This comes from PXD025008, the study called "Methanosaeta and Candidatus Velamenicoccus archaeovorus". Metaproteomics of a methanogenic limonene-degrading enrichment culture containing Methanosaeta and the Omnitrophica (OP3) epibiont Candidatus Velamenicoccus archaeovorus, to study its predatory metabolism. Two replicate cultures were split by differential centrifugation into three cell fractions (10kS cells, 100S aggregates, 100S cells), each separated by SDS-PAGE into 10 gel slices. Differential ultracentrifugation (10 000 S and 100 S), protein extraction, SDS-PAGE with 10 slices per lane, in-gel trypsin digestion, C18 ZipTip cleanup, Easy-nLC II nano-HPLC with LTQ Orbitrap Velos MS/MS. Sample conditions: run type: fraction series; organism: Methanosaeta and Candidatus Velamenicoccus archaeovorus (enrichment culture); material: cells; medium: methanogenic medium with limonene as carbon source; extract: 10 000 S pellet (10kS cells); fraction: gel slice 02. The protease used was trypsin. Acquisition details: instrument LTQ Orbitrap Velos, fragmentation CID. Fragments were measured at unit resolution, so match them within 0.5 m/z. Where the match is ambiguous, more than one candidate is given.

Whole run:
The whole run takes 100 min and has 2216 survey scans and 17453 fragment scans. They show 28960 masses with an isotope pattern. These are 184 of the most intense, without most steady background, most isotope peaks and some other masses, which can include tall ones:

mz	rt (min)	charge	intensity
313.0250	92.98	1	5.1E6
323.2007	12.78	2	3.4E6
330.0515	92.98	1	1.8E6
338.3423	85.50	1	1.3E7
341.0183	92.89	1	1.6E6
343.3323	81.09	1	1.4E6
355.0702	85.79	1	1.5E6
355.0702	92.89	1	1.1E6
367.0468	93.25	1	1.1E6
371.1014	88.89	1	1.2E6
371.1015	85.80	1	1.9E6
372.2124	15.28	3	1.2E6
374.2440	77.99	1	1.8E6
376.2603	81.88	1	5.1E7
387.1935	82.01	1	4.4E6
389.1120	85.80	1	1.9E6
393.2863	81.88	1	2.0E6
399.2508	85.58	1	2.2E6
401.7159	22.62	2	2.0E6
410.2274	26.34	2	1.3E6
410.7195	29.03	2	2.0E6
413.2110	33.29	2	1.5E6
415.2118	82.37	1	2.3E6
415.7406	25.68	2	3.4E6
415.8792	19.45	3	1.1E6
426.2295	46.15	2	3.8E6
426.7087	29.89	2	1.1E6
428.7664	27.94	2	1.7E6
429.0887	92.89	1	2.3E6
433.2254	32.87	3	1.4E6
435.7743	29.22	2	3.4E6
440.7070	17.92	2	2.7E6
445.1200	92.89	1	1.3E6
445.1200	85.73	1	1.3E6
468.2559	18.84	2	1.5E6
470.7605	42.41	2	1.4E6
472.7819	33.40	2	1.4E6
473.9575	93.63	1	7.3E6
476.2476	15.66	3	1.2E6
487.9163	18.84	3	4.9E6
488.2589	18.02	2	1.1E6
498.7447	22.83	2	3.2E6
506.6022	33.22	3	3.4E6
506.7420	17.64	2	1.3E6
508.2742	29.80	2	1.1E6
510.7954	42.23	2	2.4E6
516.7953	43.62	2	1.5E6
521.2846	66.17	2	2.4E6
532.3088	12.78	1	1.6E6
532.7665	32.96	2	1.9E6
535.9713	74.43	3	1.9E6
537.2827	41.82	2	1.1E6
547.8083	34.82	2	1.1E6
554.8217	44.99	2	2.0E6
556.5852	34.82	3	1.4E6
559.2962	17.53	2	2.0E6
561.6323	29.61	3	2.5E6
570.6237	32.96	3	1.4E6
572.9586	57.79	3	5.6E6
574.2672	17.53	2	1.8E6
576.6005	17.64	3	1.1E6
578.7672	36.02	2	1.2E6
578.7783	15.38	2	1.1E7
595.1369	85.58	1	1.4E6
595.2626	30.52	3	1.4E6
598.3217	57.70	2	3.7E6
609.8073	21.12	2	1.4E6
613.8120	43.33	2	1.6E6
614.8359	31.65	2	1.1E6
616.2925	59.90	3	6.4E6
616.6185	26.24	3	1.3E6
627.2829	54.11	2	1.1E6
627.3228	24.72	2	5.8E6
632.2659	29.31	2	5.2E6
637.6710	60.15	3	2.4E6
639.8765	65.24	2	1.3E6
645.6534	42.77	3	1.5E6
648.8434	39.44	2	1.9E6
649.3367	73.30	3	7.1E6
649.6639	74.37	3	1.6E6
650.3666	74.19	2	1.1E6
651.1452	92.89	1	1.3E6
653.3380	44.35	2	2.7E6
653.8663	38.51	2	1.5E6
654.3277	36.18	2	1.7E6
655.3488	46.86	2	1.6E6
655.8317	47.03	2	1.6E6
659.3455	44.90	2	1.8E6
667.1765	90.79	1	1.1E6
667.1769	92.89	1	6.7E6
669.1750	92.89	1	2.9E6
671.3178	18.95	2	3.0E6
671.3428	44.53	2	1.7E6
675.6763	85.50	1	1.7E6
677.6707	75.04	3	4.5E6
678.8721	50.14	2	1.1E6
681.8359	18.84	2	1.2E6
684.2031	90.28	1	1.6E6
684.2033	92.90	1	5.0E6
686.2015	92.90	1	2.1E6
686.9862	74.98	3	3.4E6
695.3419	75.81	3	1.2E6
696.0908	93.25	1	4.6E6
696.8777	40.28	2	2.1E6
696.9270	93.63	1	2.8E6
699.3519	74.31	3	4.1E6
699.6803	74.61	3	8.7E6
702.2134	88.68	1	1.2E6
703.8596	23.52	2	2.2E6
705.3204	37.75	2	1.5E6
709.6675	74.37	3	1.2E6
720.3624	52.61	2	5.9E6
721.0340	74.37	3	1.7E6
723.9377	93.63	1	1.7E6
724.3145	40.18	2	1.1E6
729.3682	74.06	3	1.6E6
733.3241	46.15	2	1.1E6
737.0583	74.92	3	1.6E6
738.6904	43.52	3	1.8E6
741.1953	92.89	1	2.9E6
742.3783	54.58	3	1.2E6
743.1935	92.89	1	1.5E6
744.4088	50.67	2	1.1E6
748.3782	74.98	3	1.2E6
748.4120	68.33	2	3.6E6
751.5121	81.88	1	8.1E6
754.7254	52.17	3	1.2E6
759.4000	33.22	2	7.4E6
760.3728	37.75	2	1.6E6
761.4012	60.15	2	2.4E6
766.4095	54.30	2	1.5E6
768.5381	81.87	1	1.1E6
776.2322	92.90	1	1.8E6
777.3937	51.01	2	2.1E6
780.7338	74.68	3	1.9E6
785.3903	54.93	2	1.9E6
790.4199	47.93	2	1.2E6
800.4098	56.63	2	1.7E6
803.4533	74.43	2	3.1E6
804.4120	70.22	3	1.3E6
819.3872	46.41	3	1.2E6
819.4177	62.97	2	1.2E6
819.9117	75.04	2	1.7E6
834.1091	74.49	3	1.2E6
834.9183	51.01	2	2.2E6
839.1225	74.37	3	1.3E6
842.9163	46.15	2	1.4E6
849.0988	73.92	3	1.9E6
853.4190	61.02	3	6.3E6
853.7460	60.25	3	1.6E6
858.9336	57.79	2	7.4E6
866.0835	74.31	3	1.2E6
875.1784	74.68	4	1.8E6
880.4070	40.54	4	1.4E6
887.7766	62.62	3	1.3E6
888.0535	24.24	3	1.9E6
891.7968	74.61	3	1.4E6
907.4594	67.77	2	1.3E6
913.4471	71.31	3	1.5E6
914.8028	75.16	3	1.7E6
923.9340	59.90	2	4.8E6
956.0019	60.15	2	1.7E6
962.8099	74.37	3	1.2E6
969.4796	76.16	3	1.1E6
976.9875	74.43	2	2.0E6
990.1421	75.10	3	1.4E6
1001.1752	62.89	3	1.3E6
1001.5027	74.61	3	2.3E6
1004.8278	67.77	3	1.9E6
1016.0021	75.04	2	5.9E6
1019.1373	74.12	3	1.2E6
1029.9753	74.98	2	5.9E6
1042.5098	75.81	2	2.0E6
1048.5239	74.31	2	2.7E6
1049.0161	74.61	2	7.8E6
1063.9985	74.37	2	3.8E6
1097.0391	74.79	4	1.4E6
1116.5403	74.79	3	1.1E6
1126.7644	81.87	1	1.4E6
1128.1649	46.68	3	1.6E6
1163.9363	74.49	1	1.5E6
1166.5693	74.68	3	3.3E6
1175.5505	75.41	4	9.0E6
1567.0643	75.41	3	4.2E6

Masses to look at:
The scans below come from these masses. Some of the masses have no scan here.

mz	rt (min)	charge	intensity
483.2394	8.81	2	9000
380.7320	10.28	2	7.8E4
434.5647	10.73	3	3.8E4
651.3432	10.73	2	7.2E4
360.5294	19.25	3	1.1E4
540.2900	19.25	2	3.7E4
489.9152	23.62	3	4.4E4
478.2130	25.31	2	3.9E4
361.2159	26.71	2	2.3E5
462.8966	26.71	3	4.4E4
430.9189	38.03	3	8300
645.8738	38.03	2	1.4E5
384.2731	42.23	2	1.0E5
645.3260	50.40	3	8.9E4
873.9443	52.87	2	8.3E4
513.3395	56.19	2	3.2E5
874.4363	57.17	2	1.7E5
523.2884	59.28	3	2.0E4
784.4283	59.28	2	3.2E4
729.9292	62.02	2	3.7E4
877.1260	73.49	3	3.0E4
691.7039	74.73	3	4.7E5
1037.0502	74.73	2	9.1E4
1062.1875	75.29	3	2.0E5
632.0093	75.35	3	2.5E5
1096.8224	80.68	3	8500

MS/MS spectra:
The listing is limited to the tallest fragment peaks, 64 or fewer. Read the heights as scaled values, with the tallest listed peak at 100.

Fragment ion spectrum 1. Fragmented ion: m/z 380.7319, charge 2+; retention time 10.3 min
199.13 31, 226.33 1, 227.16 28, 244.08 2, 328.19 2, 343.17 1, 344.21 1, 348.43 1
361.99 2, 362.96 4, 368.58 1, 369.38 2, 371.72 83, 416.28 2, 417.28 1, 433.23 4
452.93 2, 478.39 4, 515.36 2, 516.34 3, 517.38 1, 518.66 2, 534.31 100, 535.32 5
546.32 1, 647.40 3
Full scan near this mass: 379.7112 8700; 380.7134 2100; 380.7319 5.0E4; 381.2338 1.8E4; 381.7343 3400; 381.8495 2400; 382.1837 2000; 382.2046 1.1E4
Candidate: IITGTAGK (confidence 0.55); else IITATNK (confidence 0.15)
Peak identities (first sequence): 534.31 -> y6, 371.72 -> prec-H2O^2, 199.13 -> a2, 227.16 -> b2, 535.32 -> y6 M+1, 433.23 -> y5, 516.34 -> y6-H2O, 647.40 -> y7, 328.19 -> b3, 517.38 -> y6-H2O M+1

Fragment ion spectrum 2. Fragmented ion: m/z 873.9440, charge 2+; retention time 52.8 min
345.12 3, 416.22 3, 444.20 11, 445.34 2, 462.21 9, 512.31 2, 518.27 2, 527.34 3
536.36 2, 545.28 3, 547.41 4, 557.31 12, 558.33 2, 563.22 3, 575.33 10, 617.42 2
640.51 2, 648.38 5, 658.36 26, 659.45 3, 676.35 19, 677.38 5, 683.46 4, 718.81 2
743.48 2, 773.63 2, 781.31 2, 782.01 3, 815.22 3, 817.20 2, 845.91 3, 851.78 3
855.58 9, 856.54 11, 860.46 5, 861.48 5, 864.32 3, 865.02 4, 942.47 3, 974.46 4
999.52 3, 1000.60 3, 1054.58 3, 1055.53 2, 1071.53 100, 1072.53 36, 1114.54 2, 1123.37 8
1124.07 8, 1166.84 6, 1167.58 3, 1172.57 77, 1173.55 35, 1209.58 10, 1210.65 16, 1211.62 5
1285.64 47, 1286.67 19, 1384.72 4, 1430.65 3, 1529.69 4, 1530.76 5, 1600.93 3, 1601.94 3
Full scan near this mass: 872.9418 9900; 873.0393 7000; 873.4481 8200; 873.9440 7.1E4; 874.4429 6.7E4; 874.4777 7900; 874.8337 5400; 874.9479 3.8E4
Candidate: GGFTVITPNGGENWVAK (confidence 0.99)
Peak identities: 1071.53 -> y10, 1172.57 -> y11, 1285.64 -> y12, 1072.53 -> y10 M+1, 1173.55 -> y11 M+1, 658.36 -> b7-H2O, 676.35 -> b7, 1286.67 -> y12 M+1, 557.31 -> b6-H2O, 444.20 -> b5-H2O, 575.33 -> b6, 462.21 -> b5, 860.46 -> y8, 648.38 -> a7, 677.38 -> b7 M+1, 865.02 -> prec-H2O^2, 547.41 -> a6, 1529.69 -> b15, 974.46 -> y9, 1384.72 -> y13, 659.45 -> b7-H2O M+1, 1430.65 -> b14, 345.12 -> b4-H2O, 1054.58 -> y10-NH3, 536.36 -> y10^2, 743.48 -> y14^2, 617.42 -> y5, 445.34 -> b5-H2O M+1, 1055.53 -> y10-NH3 M+1

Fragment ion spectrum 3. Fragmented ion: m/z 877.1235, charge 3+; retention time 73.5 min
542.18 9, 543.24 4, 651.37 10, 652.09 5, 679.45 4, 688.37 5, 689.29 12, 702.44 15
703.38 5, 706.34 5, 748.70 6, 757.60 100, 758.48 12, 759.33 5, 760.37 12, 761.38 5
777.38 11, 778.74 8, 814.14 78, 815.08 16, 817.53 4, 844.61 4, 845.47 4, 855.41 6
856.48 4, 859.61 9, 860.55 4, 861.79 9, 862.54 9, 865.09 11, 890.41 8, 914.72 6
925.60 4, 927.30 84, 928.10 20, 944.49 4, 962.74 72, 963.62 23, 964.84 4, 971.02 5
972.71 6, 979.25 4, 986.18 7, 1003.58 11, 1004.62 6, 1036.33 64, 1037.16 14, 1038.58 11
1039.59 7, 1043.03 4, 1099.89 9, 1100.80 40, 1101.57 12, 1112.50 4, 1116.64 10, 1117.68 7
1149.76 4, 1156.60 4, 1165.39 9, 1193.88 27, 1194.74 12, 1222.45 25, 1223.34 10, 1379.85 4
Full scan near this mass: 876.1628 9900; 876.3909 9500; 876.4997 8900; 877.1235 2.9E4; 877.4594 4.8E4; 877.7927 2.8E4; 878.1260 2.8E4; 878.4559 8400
Candidate: WGGEEFAIILPDTNRIDGLAVTNK (confidence 0.99)
Peak identities: 757.60 -> y14^2, 927.30 -> y17^2, 814.14 -> y15^2, 962.74 -> y18^2, 1036.33 -> y19^2, 1100.80 -> y20^2, 1193.88 -> y22^2, 1222.45 -> y23^2, 702.44 -> y7, 1003.58 -> b9, 777.38 -> b7, 651.37 -> y12^2, 1116.64 -> b10, 1165.39 -> y21^2, 890.41 -> b8, 1117.68 -> b10 M+1, 1004.62 -> b9 M+1, 706.34 -> b6, 703.38 -> y7 M+1, 688.37 -> b6-H2O, 817.53 -> y8

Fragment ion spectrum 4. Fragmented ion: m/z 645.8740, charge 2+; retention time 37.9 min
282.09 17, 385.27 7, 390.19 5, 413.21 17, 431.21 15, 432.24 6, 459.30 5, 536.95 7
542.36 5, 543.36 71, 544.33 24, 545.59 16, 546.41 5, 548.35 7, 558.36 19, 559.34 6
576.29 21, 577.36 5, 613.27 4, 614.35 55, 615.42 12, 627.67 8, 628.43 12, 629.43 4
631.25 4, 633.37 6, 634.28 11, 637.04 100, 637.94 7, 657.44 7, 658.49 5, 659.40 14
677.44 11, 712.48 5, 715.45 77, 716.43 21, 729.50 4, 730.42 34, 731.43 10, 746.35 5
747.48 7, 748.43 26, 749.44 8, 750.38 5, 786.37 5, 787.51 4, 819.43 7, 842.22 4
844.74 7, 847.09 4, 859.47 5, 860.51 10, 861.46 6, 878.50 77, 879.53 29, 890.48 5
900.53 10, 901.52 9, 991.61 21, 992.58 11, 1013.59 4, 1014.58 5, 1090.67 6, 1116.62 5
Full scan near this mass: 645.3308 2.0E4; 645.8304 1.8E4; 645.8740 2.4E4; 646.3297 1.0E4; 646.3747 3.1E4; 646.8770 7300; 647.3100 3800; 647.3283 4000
Candidate: VTVLYTAPTAVR (confidence 0.99)
Peak identities: 637.04 -> prec-H2O^2, 715.45 -> y7, 878.50 -> y8, 543.36 -> y5, 614.35 -> y6, 730.42 -> b7-H2O, 879.53 -> y8 M+1, 748.43 -> b7, 544.33 -> y5 M+1, 716.43 -> y7 M+1, 991.61 -> y9, 576.29 -> b5, 558.36 -> b5-H2O, 282.09 -> b3-H2O, 413.21 -> b4, 659.40 -> b6-H2O, 615.42 -> y6 M+1, 992.58 -> y9 M+1, 677.44 -> b6, 731.43 -> b7-H2O M+1, 860.51 -> y8-H2O, 749.44 -> b7 M+1, 548.35 -> a5, 385.27 -> a4, 1090.67 -> y10, 1116.62 -> b11, 577.36 -> b5 M+1

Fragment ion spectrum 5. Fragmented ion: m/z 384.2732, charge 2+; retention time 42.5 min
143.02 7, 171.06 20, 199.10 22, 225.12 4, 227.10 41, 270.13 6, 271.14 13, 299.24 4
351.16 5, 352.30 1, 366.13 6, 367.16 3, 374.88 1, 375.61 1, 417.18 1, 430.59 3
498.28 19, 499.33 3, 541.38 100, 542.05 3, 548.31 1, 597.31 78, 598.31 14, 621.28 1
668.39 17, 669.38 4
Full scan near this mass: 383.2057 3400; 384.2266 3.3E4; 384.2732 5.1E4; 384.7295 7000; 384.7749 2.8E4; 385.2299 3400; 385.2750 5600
Candidate: LLPILAK (confidence 0.80)
Peak identities: 541.38 -> y5, 227.10 -> b2, 199.10 -> a2, 271.14 -> y5^2

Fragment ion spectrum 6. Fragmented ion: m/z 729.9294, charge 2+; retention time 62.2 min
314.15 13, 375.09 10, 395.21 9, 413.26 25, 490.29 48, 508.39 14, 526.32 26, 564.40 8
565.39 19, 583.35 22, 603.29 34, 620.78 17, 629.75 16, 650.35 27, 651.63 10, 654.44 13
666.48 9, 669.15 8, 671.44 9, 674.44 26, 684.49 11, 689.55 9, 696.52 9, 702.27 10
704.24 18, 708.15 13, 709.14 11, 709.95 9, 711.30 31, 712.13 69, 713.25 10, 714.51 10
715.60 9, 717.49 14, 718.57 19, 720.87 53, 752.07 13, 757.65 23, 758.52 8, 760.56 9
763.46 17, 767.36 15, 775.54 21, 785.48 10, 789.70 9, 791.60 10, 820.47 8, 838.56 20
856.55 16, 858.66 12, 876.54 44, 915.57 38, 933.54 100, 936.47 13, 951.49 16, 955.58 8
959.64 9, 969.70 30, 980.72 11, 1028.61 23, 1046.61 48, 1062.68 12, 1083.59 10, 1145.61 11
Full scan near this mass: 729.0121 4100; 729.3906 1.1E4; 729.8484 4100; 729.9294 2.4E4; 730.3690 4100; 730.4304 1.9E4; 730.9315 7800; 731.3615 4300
Candidate: SILVLGTTALDTVR (confidence 0.99)
Peak identities: 933.54 -> y9, 720.87 -> prec-H2O^2, 1046.61 -> y10, 490.29 -> y4, 876.54 -> y8, 603.29 -> y5, 969.70 -> b10, 674.44 -> y6, 526.32 -> b5, 413.26 -> b4, 1028.61 -> y10-H2O, 583.35 -> b6, 775.54 -> y7, 838.56 -> b9-H2O, 565.39 -> b6-H2O, 856.55 -> b9, 508.39 -> b5-H2O, 314.15 -> b3, 1145.61 -> y11, 684.49 -> b7, 785.48 -> b8, 666.48 -> b7-H2O, 395.21 -> b4-H2O

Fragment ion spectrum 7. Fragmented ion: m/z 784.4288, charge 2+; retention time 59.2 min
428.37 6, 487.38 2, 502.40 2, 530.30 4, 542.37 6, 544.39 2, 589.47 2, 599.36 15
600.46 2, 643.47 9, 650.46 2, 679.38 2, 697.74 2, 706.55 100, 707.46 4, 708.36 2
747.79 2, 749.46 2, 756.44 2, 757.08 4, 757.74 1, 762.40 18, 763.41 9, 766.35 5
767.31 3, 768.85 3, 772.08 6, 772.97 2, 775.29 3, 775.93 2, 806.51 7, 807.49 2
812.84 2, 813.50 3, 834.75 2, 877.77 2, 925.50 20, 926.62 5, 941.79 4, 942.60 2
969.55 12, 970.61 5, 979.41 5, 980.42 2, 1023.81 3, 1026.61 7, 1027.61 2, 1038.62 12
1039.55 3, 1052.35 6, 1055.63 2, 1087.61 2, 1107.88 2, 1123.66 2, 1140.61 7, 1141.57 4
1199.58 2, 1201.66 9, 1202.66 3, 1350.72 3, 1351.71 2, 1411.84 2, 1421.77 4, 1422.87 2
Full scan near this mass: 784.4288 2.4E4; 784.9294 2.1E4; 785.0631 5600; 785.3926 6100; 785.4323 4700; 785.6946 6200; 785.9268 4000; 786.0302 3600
Candidate: GVPIYLYYGNPIAK (confidence 0.99)
Peak identities: 706.55 -> y12^2, 925.50 -> y8, 762.40 -> y7, 599.36 -> y6, 969.55 -> b8, 1038.62 -> y9, 1201.66 -> y10, 643.47 -> b6, 763.41 -> y7 M+1, 806.51 -> b7, 1026.61 -> b9, 1140.61 -> b10, 428.37 -> y4, 542.37 -> y5, 926.62 -> y8 M+1, 970.61 -> b8 M+1, 1421.77 -> b13, 530.30 -> b5, 1141.57 -> b10 M+1, 1039.55 -> y9 M+1, 1202.66 -> y10 M+1, 1350.72 -> b12, 1411.84 -> y12, 1027.61 -> b9 M+1, 1351.71 -> b12 M+1, 807.49 -> b7 M+1, 1422.87 -> b13 M+1, 600.46 -> y6 M+1

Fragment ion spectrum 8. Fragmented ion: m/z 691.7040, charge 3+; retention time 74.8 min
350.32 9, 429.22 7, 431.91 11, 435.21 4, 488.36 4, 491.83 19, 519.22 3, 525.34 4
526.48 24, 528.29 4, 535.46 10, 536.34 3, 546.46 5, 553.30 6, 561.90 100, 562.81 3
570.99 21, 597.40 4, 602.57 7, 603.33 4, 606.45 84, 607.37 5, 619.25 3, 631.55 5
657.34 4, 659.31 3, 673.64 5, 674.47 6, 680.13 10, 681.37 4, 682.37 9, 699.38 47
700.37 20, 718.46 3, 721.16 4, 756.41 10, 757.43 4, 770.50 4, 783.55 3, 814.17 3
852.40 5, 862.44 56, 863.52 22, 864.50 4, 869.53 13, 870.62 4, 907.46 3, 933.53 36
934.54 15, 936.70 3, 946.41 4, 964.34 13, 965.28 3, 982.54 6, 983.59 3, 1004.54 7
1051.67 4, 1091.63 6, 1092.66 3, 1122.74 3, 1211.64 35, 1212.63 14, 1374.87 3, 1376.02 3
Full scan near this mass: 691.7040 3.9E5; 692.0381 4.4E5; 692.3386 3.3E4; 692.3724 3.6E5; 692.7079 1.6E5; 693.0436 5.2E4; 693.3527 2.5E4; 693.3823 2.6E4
Candidate: TNNVVEVILSAAYPNNNLK (confidence 0.99)
Peak identities: 561.90 -> b11-H2O^2, 606.45 -> b12^2, 862.44 -> y7, 699.38 -> y6, 933.53 -> y8, 1211.64 -> b12, 526.48 -> b10-H2O^2, 863.52 -> y7 M+1, 570.99 -> b11^2, 700.37 -> y6 M+1, 491.83 -> b9^2, 934.54 -> y8 M+1, 1212.63 -> b12 M+1, 869.53 -> b8, 964.34 -> b18^2, 431.91 -> y7^2, 535.46 -> b10^2, 756.41 -> b7, 682.37 -> y6-NH3, 350.32 -> y6^2, 429.22 -> b4, 1004.54 -> y9, 982.54 -> b9, 1091.63 -> y10, 546.46 -> y10^2, 488.36 -> y4, 528.29 -> b5, 657.34 -> b6, 757.43 -> b7 M+1, 597.40 -> b12-H2O^2, 870.62 -> b8 M+1, 659.31 -> y12^2, 1376.02 -> b13 M+1, 1092.66 -> y10 M+1, 983.59 -> b9 M+1, 1374.87 -> b13, 907.46 -> b17^2

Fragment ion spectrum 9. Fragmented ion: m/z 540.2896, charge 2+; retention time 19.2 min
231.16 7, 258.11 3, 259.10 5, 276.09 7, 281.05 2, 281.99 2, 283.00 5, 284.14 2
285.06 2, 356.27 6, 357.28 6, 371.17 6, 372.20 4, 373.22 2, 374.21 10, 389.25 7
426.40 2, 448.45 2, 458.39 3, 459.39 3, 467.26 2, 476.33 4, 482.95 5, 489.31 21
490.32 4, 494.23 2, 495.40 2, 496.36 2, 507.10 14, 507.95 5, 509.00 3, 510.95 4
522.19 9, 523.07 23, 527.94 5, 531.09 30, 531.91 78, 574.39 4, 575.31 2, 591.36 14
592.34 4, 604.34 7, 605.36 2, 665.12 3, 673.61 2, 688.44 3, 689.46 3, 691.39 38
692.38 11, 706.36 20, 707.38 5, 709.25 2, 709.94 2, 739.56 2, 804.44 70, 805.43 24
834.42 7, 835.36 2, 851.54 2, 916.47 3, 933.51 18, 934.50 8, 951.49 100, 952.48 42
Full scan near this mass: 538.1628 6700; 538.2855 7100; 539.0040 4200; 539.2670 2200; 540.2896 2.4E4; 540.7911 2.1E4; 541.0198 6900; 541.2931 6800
Candidate: KFISDDQVK (confidence 0.99)
Peak identities: 951.49 -> y8, 804.44 -> y7, 952.48 -> y8 M+1, 691.39 -> y6, 531.09 -> prec-H2O^2, 805.43 -> y7 M+1, 489.31 -> y4, 706.36 -> b6, 933.51 -> b8, 591.36 -> b5, 692.38 -> y6 M+1, 374.21 -> y3, 389.25 -> b3, 834.42 -> b7, 604.34 -> y5, 357.28 -> y3-NH3, 356.27 -> y3-H2O, 371.17 -> b3-H2O, 259.10 -> b2-NH3, 707.38 -> b6 M+1, 592.34 -> b5 M+1, 476.33 -> b4, 574.39 -> b5-NH3, 490.32 -> y4 M+1, 916.47 -> b8-NH3, 258.11 -> b2-H2O, 688.44 -> b6-H2O, 458.39 -> b4-H2O, 835.36 -> b7 M+1, 605.36 -> y5 M+1, 575.31 -> b5-NH3 M+1

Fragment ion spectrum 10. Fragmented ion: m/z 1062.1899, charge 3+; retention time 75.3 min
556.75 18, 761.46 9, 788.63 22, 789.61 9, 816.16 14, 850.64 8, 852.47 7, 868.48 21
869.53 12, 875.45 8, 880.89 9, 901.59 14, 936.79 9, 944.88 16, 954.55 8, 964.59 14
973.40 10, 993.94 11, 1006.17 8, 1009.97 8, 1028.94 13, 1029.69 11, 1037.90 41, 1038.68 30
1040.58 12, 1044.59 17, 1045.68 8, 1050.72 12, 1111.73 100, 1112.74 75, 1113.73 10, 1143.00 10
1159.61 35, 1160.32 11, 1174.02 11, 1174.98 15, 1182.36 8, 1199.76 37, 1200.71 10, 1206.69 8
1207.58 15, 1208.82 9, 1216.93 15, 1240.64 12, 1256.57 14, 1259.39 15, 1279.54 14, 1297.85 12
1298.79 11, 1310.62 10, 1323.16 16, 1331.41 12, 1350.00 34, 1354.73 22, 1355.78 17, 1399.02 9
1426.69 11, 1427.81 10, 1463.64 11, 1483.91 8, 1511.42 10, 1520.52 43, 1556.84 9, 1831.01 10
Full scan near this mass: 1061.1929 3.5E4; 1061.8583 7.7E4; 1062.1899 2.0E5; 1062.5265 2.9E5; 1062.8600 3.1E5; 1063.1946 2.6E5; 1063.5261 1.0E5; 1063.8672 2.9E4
Candidate: YVFDTQNPYANIEFQGGEPLLNWDIIK (confidence 0.90)
Peak identities: 1111.73 -> y9, 1112.74 -> y9 M+1, 1037.90 -> b18^2, 1354.73 -> y12, 788.63 -> y6, 868.48 -> b7, 1355.78 -> y12 M+1, 944.88 -> b16^2, 901.59 -> y7, 1256.57 -> b22^2, 1297.85 -> y11, 869.53 -> b7 M+1, 1240.64 -> y10, 1298.79 -> y11 M+1, 1426.69 -> b12, 993.94 -> y17^2, 1463.64 -> b25^2, 1511.42 -> y26^2, 1831.01 -> b15, 1143.00 -> b20^2, 973.40 -> b17^2, 1427.81 -> b12 M+1, 936.79 -> y16^2, 789.61 -> y6 M+1, 1182.36 -> b10-NH3

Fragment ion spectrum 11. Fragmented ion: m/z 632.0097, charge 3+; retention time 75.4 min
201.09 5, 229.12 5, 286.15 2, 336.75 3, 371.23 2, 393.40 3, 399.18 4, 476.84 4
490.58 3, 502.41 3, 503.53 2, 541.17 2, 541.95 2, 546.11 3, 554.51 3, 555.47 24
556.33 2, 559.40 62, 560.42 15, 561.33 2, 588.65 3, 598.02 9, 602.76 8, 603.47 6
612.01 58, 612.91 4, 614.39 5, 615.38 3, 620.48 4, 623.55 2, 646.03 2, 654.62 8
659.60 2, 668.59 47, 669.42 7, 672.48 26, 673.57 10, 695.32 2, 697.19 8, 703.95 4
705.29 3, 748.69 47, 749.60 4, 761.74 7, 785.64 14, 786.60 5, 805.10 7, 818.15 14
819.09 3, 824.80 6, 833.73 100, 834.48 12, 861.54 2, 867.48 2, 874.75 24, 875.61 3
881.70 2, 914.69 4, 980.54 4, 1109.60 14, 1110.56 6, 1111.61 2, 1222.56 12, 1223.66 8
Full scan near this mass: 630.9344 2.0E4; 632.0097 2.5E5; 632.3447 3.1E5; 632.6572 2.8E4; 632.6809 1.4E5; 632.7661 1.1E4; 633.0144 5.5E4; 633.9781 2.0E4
Candidate: DLGISEHDLELIGELLK (confidence 0.99)
Peak identities: 833.73 -> y15^2, 559.40 -> y5, 612.01 -> b11^2, 748.69 -> y13^2, 668.59 -> b12^2, 672.48 -> y6, 874.75 -> b16^2, 555.47 -> b10^2, 560.42 -> y5 M+1, 818.15 -> b15^2, 1109.60 -> b10, 785.64 -> y7, 1222.56 -> b11, 673.57 -> y6 M+1, 1223.66 -> b11 M+1, 805.10 -> y14^2, 1110.56 -> b10 M+1, 201.09 -> a2, 786.60 -> y7 M+1, 229.12 -> b2, 914.69 -> y8, 399.18 -> b4, 980.54 -> b9, 393.40 -> y7^2, 502.41 -> y4, 336.75 -> y6^2, 286.15 -> b3, 867.48 -> b8

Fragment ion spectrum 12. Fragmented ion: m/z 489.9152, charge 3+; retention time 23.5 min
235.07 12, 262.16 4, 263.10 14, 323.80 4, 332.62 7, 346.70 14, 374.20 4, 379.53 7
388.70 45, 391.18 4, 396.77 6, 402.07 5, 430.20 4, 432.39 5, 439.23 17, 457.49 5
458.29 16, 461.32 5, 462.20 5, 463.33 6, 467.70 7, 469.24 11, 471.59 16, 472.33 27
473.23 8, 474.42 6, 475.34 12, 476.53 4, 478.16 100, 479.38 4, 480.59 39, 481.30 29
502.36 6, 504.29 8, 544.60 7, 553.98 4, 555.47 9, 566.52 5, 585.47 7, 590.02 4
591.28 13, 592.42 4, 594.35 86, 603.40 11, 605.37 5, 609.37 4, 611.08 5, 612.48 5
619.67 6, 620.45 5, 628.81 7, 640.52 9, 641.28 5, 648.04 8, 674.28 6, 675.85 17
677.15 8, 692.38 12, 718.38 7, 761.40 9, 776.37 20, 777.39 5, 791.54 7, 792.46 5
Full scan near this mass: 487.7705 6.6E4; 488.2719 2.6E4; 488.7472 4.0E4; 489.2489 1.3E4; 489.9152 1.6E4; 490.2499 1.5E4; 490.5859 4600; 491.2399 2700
Candidate: none found

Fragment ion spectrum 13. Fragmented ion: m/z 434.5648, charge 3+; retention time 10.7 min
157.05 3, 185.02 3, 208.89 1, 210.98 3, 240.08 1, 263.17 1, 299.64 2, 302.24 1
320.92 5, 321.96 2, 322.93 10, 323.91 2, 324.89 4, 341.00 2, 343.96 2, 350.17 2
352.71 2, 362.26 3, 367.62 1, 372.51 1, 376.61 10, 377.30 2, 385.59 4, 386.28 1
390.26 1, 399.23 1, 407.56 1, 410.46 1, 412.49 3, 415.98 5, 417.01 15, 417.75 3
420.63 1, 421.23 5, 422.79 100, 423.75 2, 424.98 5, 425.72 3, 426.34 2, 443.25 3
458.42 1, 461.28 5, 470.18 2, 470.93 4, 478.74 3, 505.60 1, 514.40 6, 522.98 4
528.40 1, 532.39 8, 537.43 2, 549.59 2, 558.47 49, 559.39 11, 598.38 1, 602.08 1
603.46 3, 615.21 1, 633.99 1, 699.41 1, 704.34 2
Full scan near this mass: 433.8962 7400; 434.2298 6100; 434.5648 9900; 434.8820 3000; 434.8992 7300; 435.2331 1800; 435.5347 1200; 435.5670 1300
Candidate: QQAAAQTAAVSQK (confidence 0.90)
Peak identities: 417.01 -> y8^2, 376.61 -> b8-H2O^2, 532.39 -> y5, 421.23 -> b9^2, 461.28 -> y4, 470.93 -> b10^2, 603.46 -> y6, 362.26 -> y3, 350.17 -> b7^2, 352.71 -> y7^2, 299.64 -> b6^2

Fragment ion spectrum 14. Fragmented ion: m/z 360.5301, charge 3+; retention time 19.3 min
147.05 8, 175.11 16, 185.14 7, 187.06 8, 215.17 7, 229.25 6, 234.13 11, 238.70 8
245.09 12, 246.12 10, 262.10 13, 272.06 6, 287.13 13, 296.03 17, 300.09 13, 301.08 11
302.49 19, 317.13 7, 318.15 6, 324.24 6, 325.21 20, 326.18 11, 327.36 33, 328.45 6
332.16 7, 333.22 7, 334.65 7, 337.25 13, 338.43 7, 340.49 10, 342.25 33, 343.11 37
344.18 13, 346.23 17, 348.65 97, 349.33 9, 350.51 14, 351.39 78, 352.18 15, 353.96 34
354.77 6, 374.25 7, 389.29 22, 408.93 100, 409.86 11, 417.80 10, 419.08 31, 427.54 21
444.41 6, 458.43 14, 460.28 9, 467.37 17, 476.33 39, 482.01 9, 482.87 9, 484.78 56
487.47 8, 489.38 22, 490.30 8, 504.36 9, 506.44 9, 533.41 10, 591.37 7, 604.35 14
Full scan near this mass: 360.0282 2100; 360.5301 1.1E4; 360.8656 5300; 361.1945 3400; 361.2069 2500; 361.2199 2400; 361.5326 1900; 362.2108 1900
The same neutral mass as scan 9, in a different charge state and at about the same time. Shared peaks include scan 9's b3, b5, y3, y4 and y5.
Candidate: KFISDDQVK (confidence 0.98)
Peak identities: 408.93 -> b7-H2O^2, 476.33 -> b4 or y8^2, 353.96 -> b6^2, 489.38 -> y4, 389.29 -> b3, 467.37 -> b8^2 or y8-H2O^2, 346.23 -> y6^2, 604.35 -> y5, 245.09 -> y4^2, 417.80 -> b7^2, 238.70 -> b4^2, 490.30 -> y4 M+1, 147.05 -> y1, 591.37 -> b5, 374.25 -> y3

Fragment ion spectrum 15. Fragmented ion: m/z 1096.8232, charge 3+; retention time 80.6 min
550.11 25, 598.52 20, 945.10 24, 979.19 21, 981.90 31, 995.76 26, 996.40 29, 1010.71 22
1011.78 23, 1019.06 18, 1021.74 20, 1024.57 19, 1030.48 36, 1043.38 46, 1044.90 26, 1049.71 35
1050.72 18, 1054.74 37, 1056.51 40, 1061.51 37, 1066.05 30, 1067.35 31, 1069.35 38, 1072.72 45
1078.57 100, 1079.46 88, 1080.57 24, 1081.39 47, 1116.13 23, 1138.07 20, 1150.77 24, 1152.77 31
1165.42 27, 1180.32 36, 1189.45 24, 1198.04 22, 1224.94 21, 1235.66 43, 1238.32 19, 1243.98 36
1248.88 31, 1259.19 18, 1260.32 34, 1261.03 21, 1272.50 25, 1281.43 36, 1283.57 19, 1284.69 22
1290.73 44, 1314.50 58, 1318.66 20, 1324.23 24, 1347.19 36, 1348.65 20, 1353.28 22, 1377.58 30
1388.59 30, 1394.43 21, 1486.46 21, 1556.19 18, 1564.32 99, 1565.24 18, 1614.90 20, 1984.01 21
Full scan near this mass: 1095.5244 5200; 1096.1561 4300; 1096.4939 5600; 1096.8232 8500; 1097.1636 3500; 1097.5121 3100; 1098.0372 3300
Candidate: no peptide assigned

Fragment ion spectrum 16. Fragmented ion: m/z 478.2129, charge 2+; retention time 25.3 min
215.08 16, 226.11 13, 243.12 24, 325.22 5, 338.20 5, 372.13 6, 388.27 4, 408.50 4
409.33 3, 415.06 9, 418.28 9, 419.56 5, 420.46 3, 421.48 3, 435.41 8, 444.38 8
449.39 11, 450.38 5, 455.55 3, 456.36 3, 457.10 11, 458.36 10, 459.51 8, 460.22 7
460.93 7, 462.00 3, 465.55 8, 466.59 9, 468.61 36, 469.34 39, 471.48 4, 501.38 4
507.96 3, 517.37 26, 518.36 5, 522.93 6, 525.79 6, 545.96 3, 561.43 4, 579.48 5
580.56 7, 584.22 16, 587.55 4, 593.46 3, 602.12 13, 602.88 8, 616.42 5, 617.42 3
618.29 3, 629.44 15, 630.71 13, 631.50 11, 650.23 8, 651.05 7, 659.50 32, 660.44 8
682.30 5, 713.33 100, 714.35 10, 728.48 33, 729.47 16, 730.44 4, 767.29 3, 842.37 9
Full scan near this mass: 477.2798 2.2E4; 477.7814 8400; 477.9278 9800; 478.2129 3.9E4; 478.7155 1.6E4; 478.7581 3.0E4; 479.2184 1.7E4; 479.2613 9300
Candidate: LEEDMYR (confidence 0.98)
Peak identities: 713.33 -> y5, 243.12 -> b2, 215.08 -> a2, 584.22 -> y4, 714.35 -> y5 M+1, 842.37 -> y6, 372.13 -> b3, 338.20 -> y2, 618.29 -> b5

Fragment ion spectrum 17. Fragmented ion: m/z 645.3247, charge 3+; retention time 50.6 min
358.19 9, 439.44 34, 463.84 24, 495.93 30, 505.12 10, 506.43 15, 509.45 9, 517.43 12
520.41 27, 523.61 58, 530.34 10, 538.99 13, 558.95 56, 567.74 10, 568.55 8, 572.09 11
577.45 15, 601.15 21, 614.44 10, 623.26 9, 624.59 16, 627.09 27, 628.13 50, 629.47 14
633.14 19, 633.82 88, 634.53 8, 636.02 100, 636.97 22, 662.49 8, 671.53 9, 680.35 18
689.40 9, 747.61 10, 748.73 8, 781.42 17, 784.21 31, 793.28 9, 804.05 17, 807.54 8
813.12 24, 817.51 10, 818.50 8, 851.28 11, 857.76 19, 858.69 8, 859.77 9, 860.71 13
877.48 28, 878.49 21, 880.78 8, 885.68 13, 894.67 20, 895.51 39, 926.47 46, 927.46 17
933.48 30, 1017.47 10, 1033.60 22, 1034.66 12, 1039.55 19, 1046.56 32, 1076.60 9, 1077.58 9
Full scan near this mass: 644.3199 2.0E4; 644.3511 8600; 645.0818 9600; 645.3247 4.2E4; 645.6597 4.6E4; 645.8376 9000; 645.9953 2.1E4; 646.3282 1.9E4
Candidate: DSFPHVTAAINTQEIYK (confidence 0.98)
Peak identities: 628.13 -> b12^2, 926.47 -> b9, 895.51 -> y7, 784.21 -> b7 or y14-H2O^2, 877.48 -> y7-H2O, 520.41 -> b10^2, 463.84 -> b9^2, 813.12 -> b15^2, 894.67 -> b16^2, 1039.55 -> b10, 680.35 -> y5, 781.42 -> y6, 927.46 -> b9 M+1, 577.45 -> b11^2, 505.12 -> y8^2, 793.28 -> y14^2

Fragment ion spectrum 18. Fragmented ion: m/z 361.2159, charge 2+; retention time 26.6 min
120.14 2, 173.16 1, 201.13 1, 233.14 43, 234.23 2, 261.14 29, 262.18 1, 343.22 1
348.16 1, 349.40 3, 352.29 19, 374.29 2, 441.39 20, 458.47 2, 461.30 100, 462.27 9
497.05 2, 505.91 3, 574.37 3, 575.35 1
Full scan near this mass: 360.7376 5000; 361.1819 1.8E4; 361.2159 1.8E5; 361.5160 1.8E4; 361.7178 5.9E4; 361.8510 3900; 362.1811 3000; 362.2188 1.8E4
Candidate: FISGLGK (confidence 0.99)
Peak identities: 461.30 -> y5, 233.14 -> a2, 261.14 -> b2, 352.29 -> prec-H2O^2, 462.27 -> y5 M+1, 574.37 -> y6, 374.29 -> y4

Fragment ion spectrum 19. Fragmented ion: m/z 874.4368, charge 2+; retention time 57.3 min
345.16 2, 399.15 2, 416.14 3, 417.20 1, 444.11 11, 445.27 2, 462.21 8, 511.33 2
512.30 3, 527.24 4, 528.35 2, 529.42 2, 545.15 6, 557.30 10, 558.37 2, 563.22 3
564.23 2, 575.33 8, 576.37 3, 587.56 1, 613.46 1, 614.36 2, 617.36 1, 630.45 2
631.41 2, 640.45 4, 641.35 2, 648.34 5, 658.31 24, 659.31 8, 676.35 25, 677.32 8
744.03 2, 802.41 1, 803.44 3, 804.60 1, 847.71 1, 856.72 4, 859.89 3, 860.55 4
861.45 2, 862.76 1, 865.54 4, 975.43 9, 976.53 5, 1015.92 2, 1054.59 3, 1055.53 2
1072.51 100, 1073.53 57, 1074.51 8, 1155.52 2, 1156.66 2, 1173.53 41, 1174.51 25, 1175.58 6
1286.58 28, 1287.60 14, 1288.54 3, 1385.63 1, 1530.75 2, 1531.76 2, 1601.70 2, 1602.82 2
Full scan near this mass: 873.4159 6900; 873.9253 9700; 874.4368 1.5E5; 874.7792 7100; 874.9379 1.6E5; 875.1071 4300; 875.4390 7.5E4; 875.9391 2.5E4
Relative to scan 2, this peptide measures about 0.99 Da heavier. Recurring here: that scan's b5, b6, b7 and y5.
Candidate: GGFTVITPN(deam)GGENWVAK (confidence 0.95)
Peak identities: 1072.51 -> y10, 1073.53 -> y10 M+1, 1173.53 -> y11, 1286.58 -> y12, 676.35 -> b7, 1174.51 -> y11 M+1, 658.31 -> b7-H2O, 1287.60 -> y12 M+1, 444.11 -> b5-H2O, 557.30 -> b6-H2O, 975.43 -> y9, 575.33 -> b6, 677.32 -> b7 M+1, 462.21 -> b5, 648.34 -> a7, 976.53 -> y9 M+1, 865.54 -> prec-H2O^2, 1054.59 -> y10-H2O, 576.37 -> b6 M+1, 803.44 -> y7, 445.27 -> b5-H2O M+1, 1530.75 -> b15, 744.03 -> y14^2, 345.16 -> b4-H2O, 1531.76 -> b15 M+1, 1602.82 -> b16 M+1, 558.37 -> b6-H2O M+1, 1601.70 -> b16, 1155.52 -> y11-H2O, 617.36 -> y5, 804.60 -> y7 M+1

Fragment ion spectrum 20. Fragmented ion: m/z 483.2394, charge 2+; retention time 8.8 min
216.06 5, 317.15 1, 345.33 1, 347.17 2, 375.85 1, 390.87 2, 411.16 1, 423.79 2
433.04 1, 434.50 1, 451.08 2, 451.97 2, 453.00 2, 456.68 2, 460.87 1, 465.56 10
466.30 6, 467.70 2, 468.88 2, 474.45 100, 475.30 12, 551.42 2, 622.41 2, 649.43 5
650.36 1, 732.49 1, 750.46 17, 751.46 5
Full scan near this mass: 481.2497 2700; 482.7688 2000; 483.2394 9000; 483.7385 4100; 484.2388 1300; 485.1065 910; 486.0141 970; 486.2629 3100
Candidate: TNTC(pam)QSLK (confidence 0.99)
Peak identities: 474.45 -> prec-H2O^2, 750.46 -> y6, 649.43 -> y5, 216.06 -> b2, 751.46 -> y6 M+1, 347.17 -> y3, 650.36 -> y5 M+1

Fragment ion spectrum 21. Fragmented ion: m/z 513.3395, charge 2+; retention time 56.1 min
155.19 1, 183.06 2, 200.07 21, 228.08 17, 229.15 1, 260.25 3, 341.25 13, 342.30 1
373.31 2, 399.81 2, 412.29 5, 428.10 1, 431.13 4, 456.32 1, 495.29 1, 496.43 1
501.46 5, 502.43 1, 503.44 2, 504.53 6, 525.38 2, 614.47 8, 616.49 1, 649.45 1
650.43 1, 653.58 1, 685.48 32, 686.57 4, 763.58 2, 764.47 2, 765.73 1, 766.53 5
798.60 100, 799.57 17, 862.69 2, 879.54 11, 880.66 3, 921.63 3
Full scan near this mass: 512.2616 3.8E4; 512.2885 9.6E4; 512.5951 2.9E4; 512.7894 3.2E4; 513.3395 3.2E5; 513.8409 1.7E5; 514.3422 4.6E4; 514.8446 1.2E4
Candidate: NIIALQLIK (confidence 0.99)
Peak identities: 798.60 -> y7, 685.48 -> y6, 200.07 -> a2, 228.08 -> b2, 799.57 -> y7 M+1, 341.25 -> b3, 879.54 -> b8, 614.47 -> y5, 504.53 -> prec-H2O^2, 412.29 -> b4, 501.46 -> y4, 766.53 -> b7, 686.57 -> y6 M+1, 880.66 -> b8 M+1, 260.25 -> y2, 525.38 -> b5, 373.31 -> y3, 502.43 -> y4 M+1

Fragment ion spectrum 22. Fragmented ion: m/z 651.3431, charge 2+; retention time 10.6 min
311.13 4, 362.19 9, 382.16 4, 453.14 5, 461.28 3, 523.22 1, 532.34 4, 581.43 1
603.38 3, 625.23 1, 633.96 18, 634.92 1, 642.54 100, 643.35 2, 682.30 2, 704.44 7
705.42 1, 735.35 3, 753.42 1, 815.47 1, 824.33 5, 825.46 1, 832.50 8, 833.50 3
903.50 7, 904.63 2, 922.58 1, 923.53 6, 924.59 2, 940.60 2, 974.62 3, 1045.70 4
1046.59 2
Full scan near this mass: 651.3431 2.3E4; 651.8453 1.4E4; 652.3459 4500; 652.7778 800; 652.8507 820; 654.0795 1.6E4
Same neutral mass as scan 13, in a different charge state and at about the same time. Shared peaks include scan 13's y3, y4, y5 and y6.
Candidate: QQAAAQTAAVSQK (confidence 0.99)
Peak identities: 642.54 -> prec-H2O^2, 362.19 -> y3, 832.50 -> y8, 704.44 -> y7, 903.50 -> y9, 923.53 -> b10-NH3, 824.33 -> b9-NH3, 453.14 -> b5-NH3, 382.16 -> b4-NH3, 532.34 -> y5, 1045.70 -> y11, 311.13 -> b3-NH3, 603.38 -> y6, 974.62 -> y10, 833.50 -> y8 M+1, 461.28 -> y4, 682.30 -> b7-NH3, 904.63 -> y9 M+1, 924.59 -> b10-NH3 M+1, 940.60 -> b10, 1046.59 -> y11 M+1, 705.42 -> y7 M+1, 825.46 -> b9-NH3 M+1, 753.42 -> b8-NH3

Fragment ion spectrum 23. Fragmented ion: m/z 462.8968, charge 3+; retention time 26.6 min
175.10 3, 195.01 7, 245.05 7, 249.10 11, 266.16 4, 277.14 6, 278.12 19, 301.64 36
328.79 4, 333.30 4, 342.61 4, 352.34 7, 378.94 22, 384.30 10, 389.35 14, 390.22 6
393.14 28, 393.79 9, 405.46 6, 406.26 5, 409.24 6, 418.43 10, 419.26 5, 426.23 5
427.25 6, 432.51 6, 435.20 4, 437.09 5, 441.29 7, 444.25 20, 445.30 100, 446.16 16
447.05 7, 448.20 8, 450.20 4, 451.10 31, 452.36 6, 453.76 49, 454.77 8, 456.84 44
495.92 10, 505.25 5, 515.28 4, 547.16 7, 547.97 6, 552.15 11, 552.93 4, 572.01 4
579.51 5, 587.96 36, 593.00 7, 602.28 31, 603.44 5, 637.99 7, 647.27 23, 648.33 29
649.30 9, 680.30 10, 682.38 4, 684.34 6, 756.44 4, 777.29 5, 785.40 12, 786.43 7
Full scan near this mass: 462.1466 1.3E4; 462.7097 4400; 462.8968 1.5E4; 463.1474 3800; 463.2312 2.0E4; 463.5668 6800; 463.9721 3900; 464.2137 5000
Candidate: GHAISFATPDQSR (confidence 0.99)
Peak identities: 456.84 -> prec-H2O^3, 301.64 -> y5^2, 587.96 -> y11-H2O^2, 602.28 -> y5, 393.14 -> b8^2, 444.25 -> y12^3, 785.40 -> b8, 495.92 -> y9-H2O^2, 384.30 -> b8-H2O^2, 448.20 -> b5-H2O, 195.01 -> b2, 352.34 -> y6^2, 786.43 -> b8 M+1, 684.34 -> b7, 603.44 -> y5 M+1, 505.25 -> y4, 266.16 -> b3, 175.10 -> y1

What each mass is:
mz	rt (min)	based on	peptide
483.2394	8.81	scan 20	TNTC(pam)QSLK
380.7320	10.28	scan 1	IITGTAGK (uncertain)
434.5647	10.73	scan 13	QQAAAQTAAVSQK
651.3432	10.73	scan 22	QQAAAQTAAVSQK
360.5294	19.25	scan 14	KFISDDQVK
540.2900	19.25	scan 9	KFISDDQVK
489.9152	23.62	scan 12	no label
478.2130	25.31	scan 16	LEEDMYR
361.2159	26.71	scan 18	FISGLGK
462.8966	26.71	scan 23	GHAISFATPDQSR
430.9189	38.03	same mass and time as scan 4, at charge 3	VTVLYTAPTAVR
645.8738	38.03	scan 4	VTVLYTAPTAVR
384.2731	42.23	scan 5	LLPILAK (uncertain)
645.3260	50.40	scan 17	DSFPHVTAAINTQEIYK
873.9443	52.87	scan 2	GGFTVITPNGGENWVAK
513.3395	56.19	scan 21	NIIALQLIK
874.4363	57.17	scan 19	GGFTVITPN(deam)GGENWVAK
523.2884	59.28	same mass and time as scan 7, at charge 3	GVPIYLYYGNPIAK
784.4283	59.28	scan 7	GVPIYLYYGNPIAK
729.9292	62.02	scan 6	SILVLGTTALDTVR
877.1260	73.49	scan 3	WGGEEFAIILPDTNRIDGLAVTNK
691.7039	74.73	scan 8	TNNVVEVILSAAYPNNNLK
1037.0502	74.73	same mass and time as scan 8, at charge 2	TNNVVEVILSAAYPNNNLK
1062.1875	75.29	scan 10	YVFDTQNPYANIEFQGGEPLLNWDIIK
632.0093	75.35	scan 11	DLGISEHDLELIGELLK
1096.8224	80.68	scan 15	no label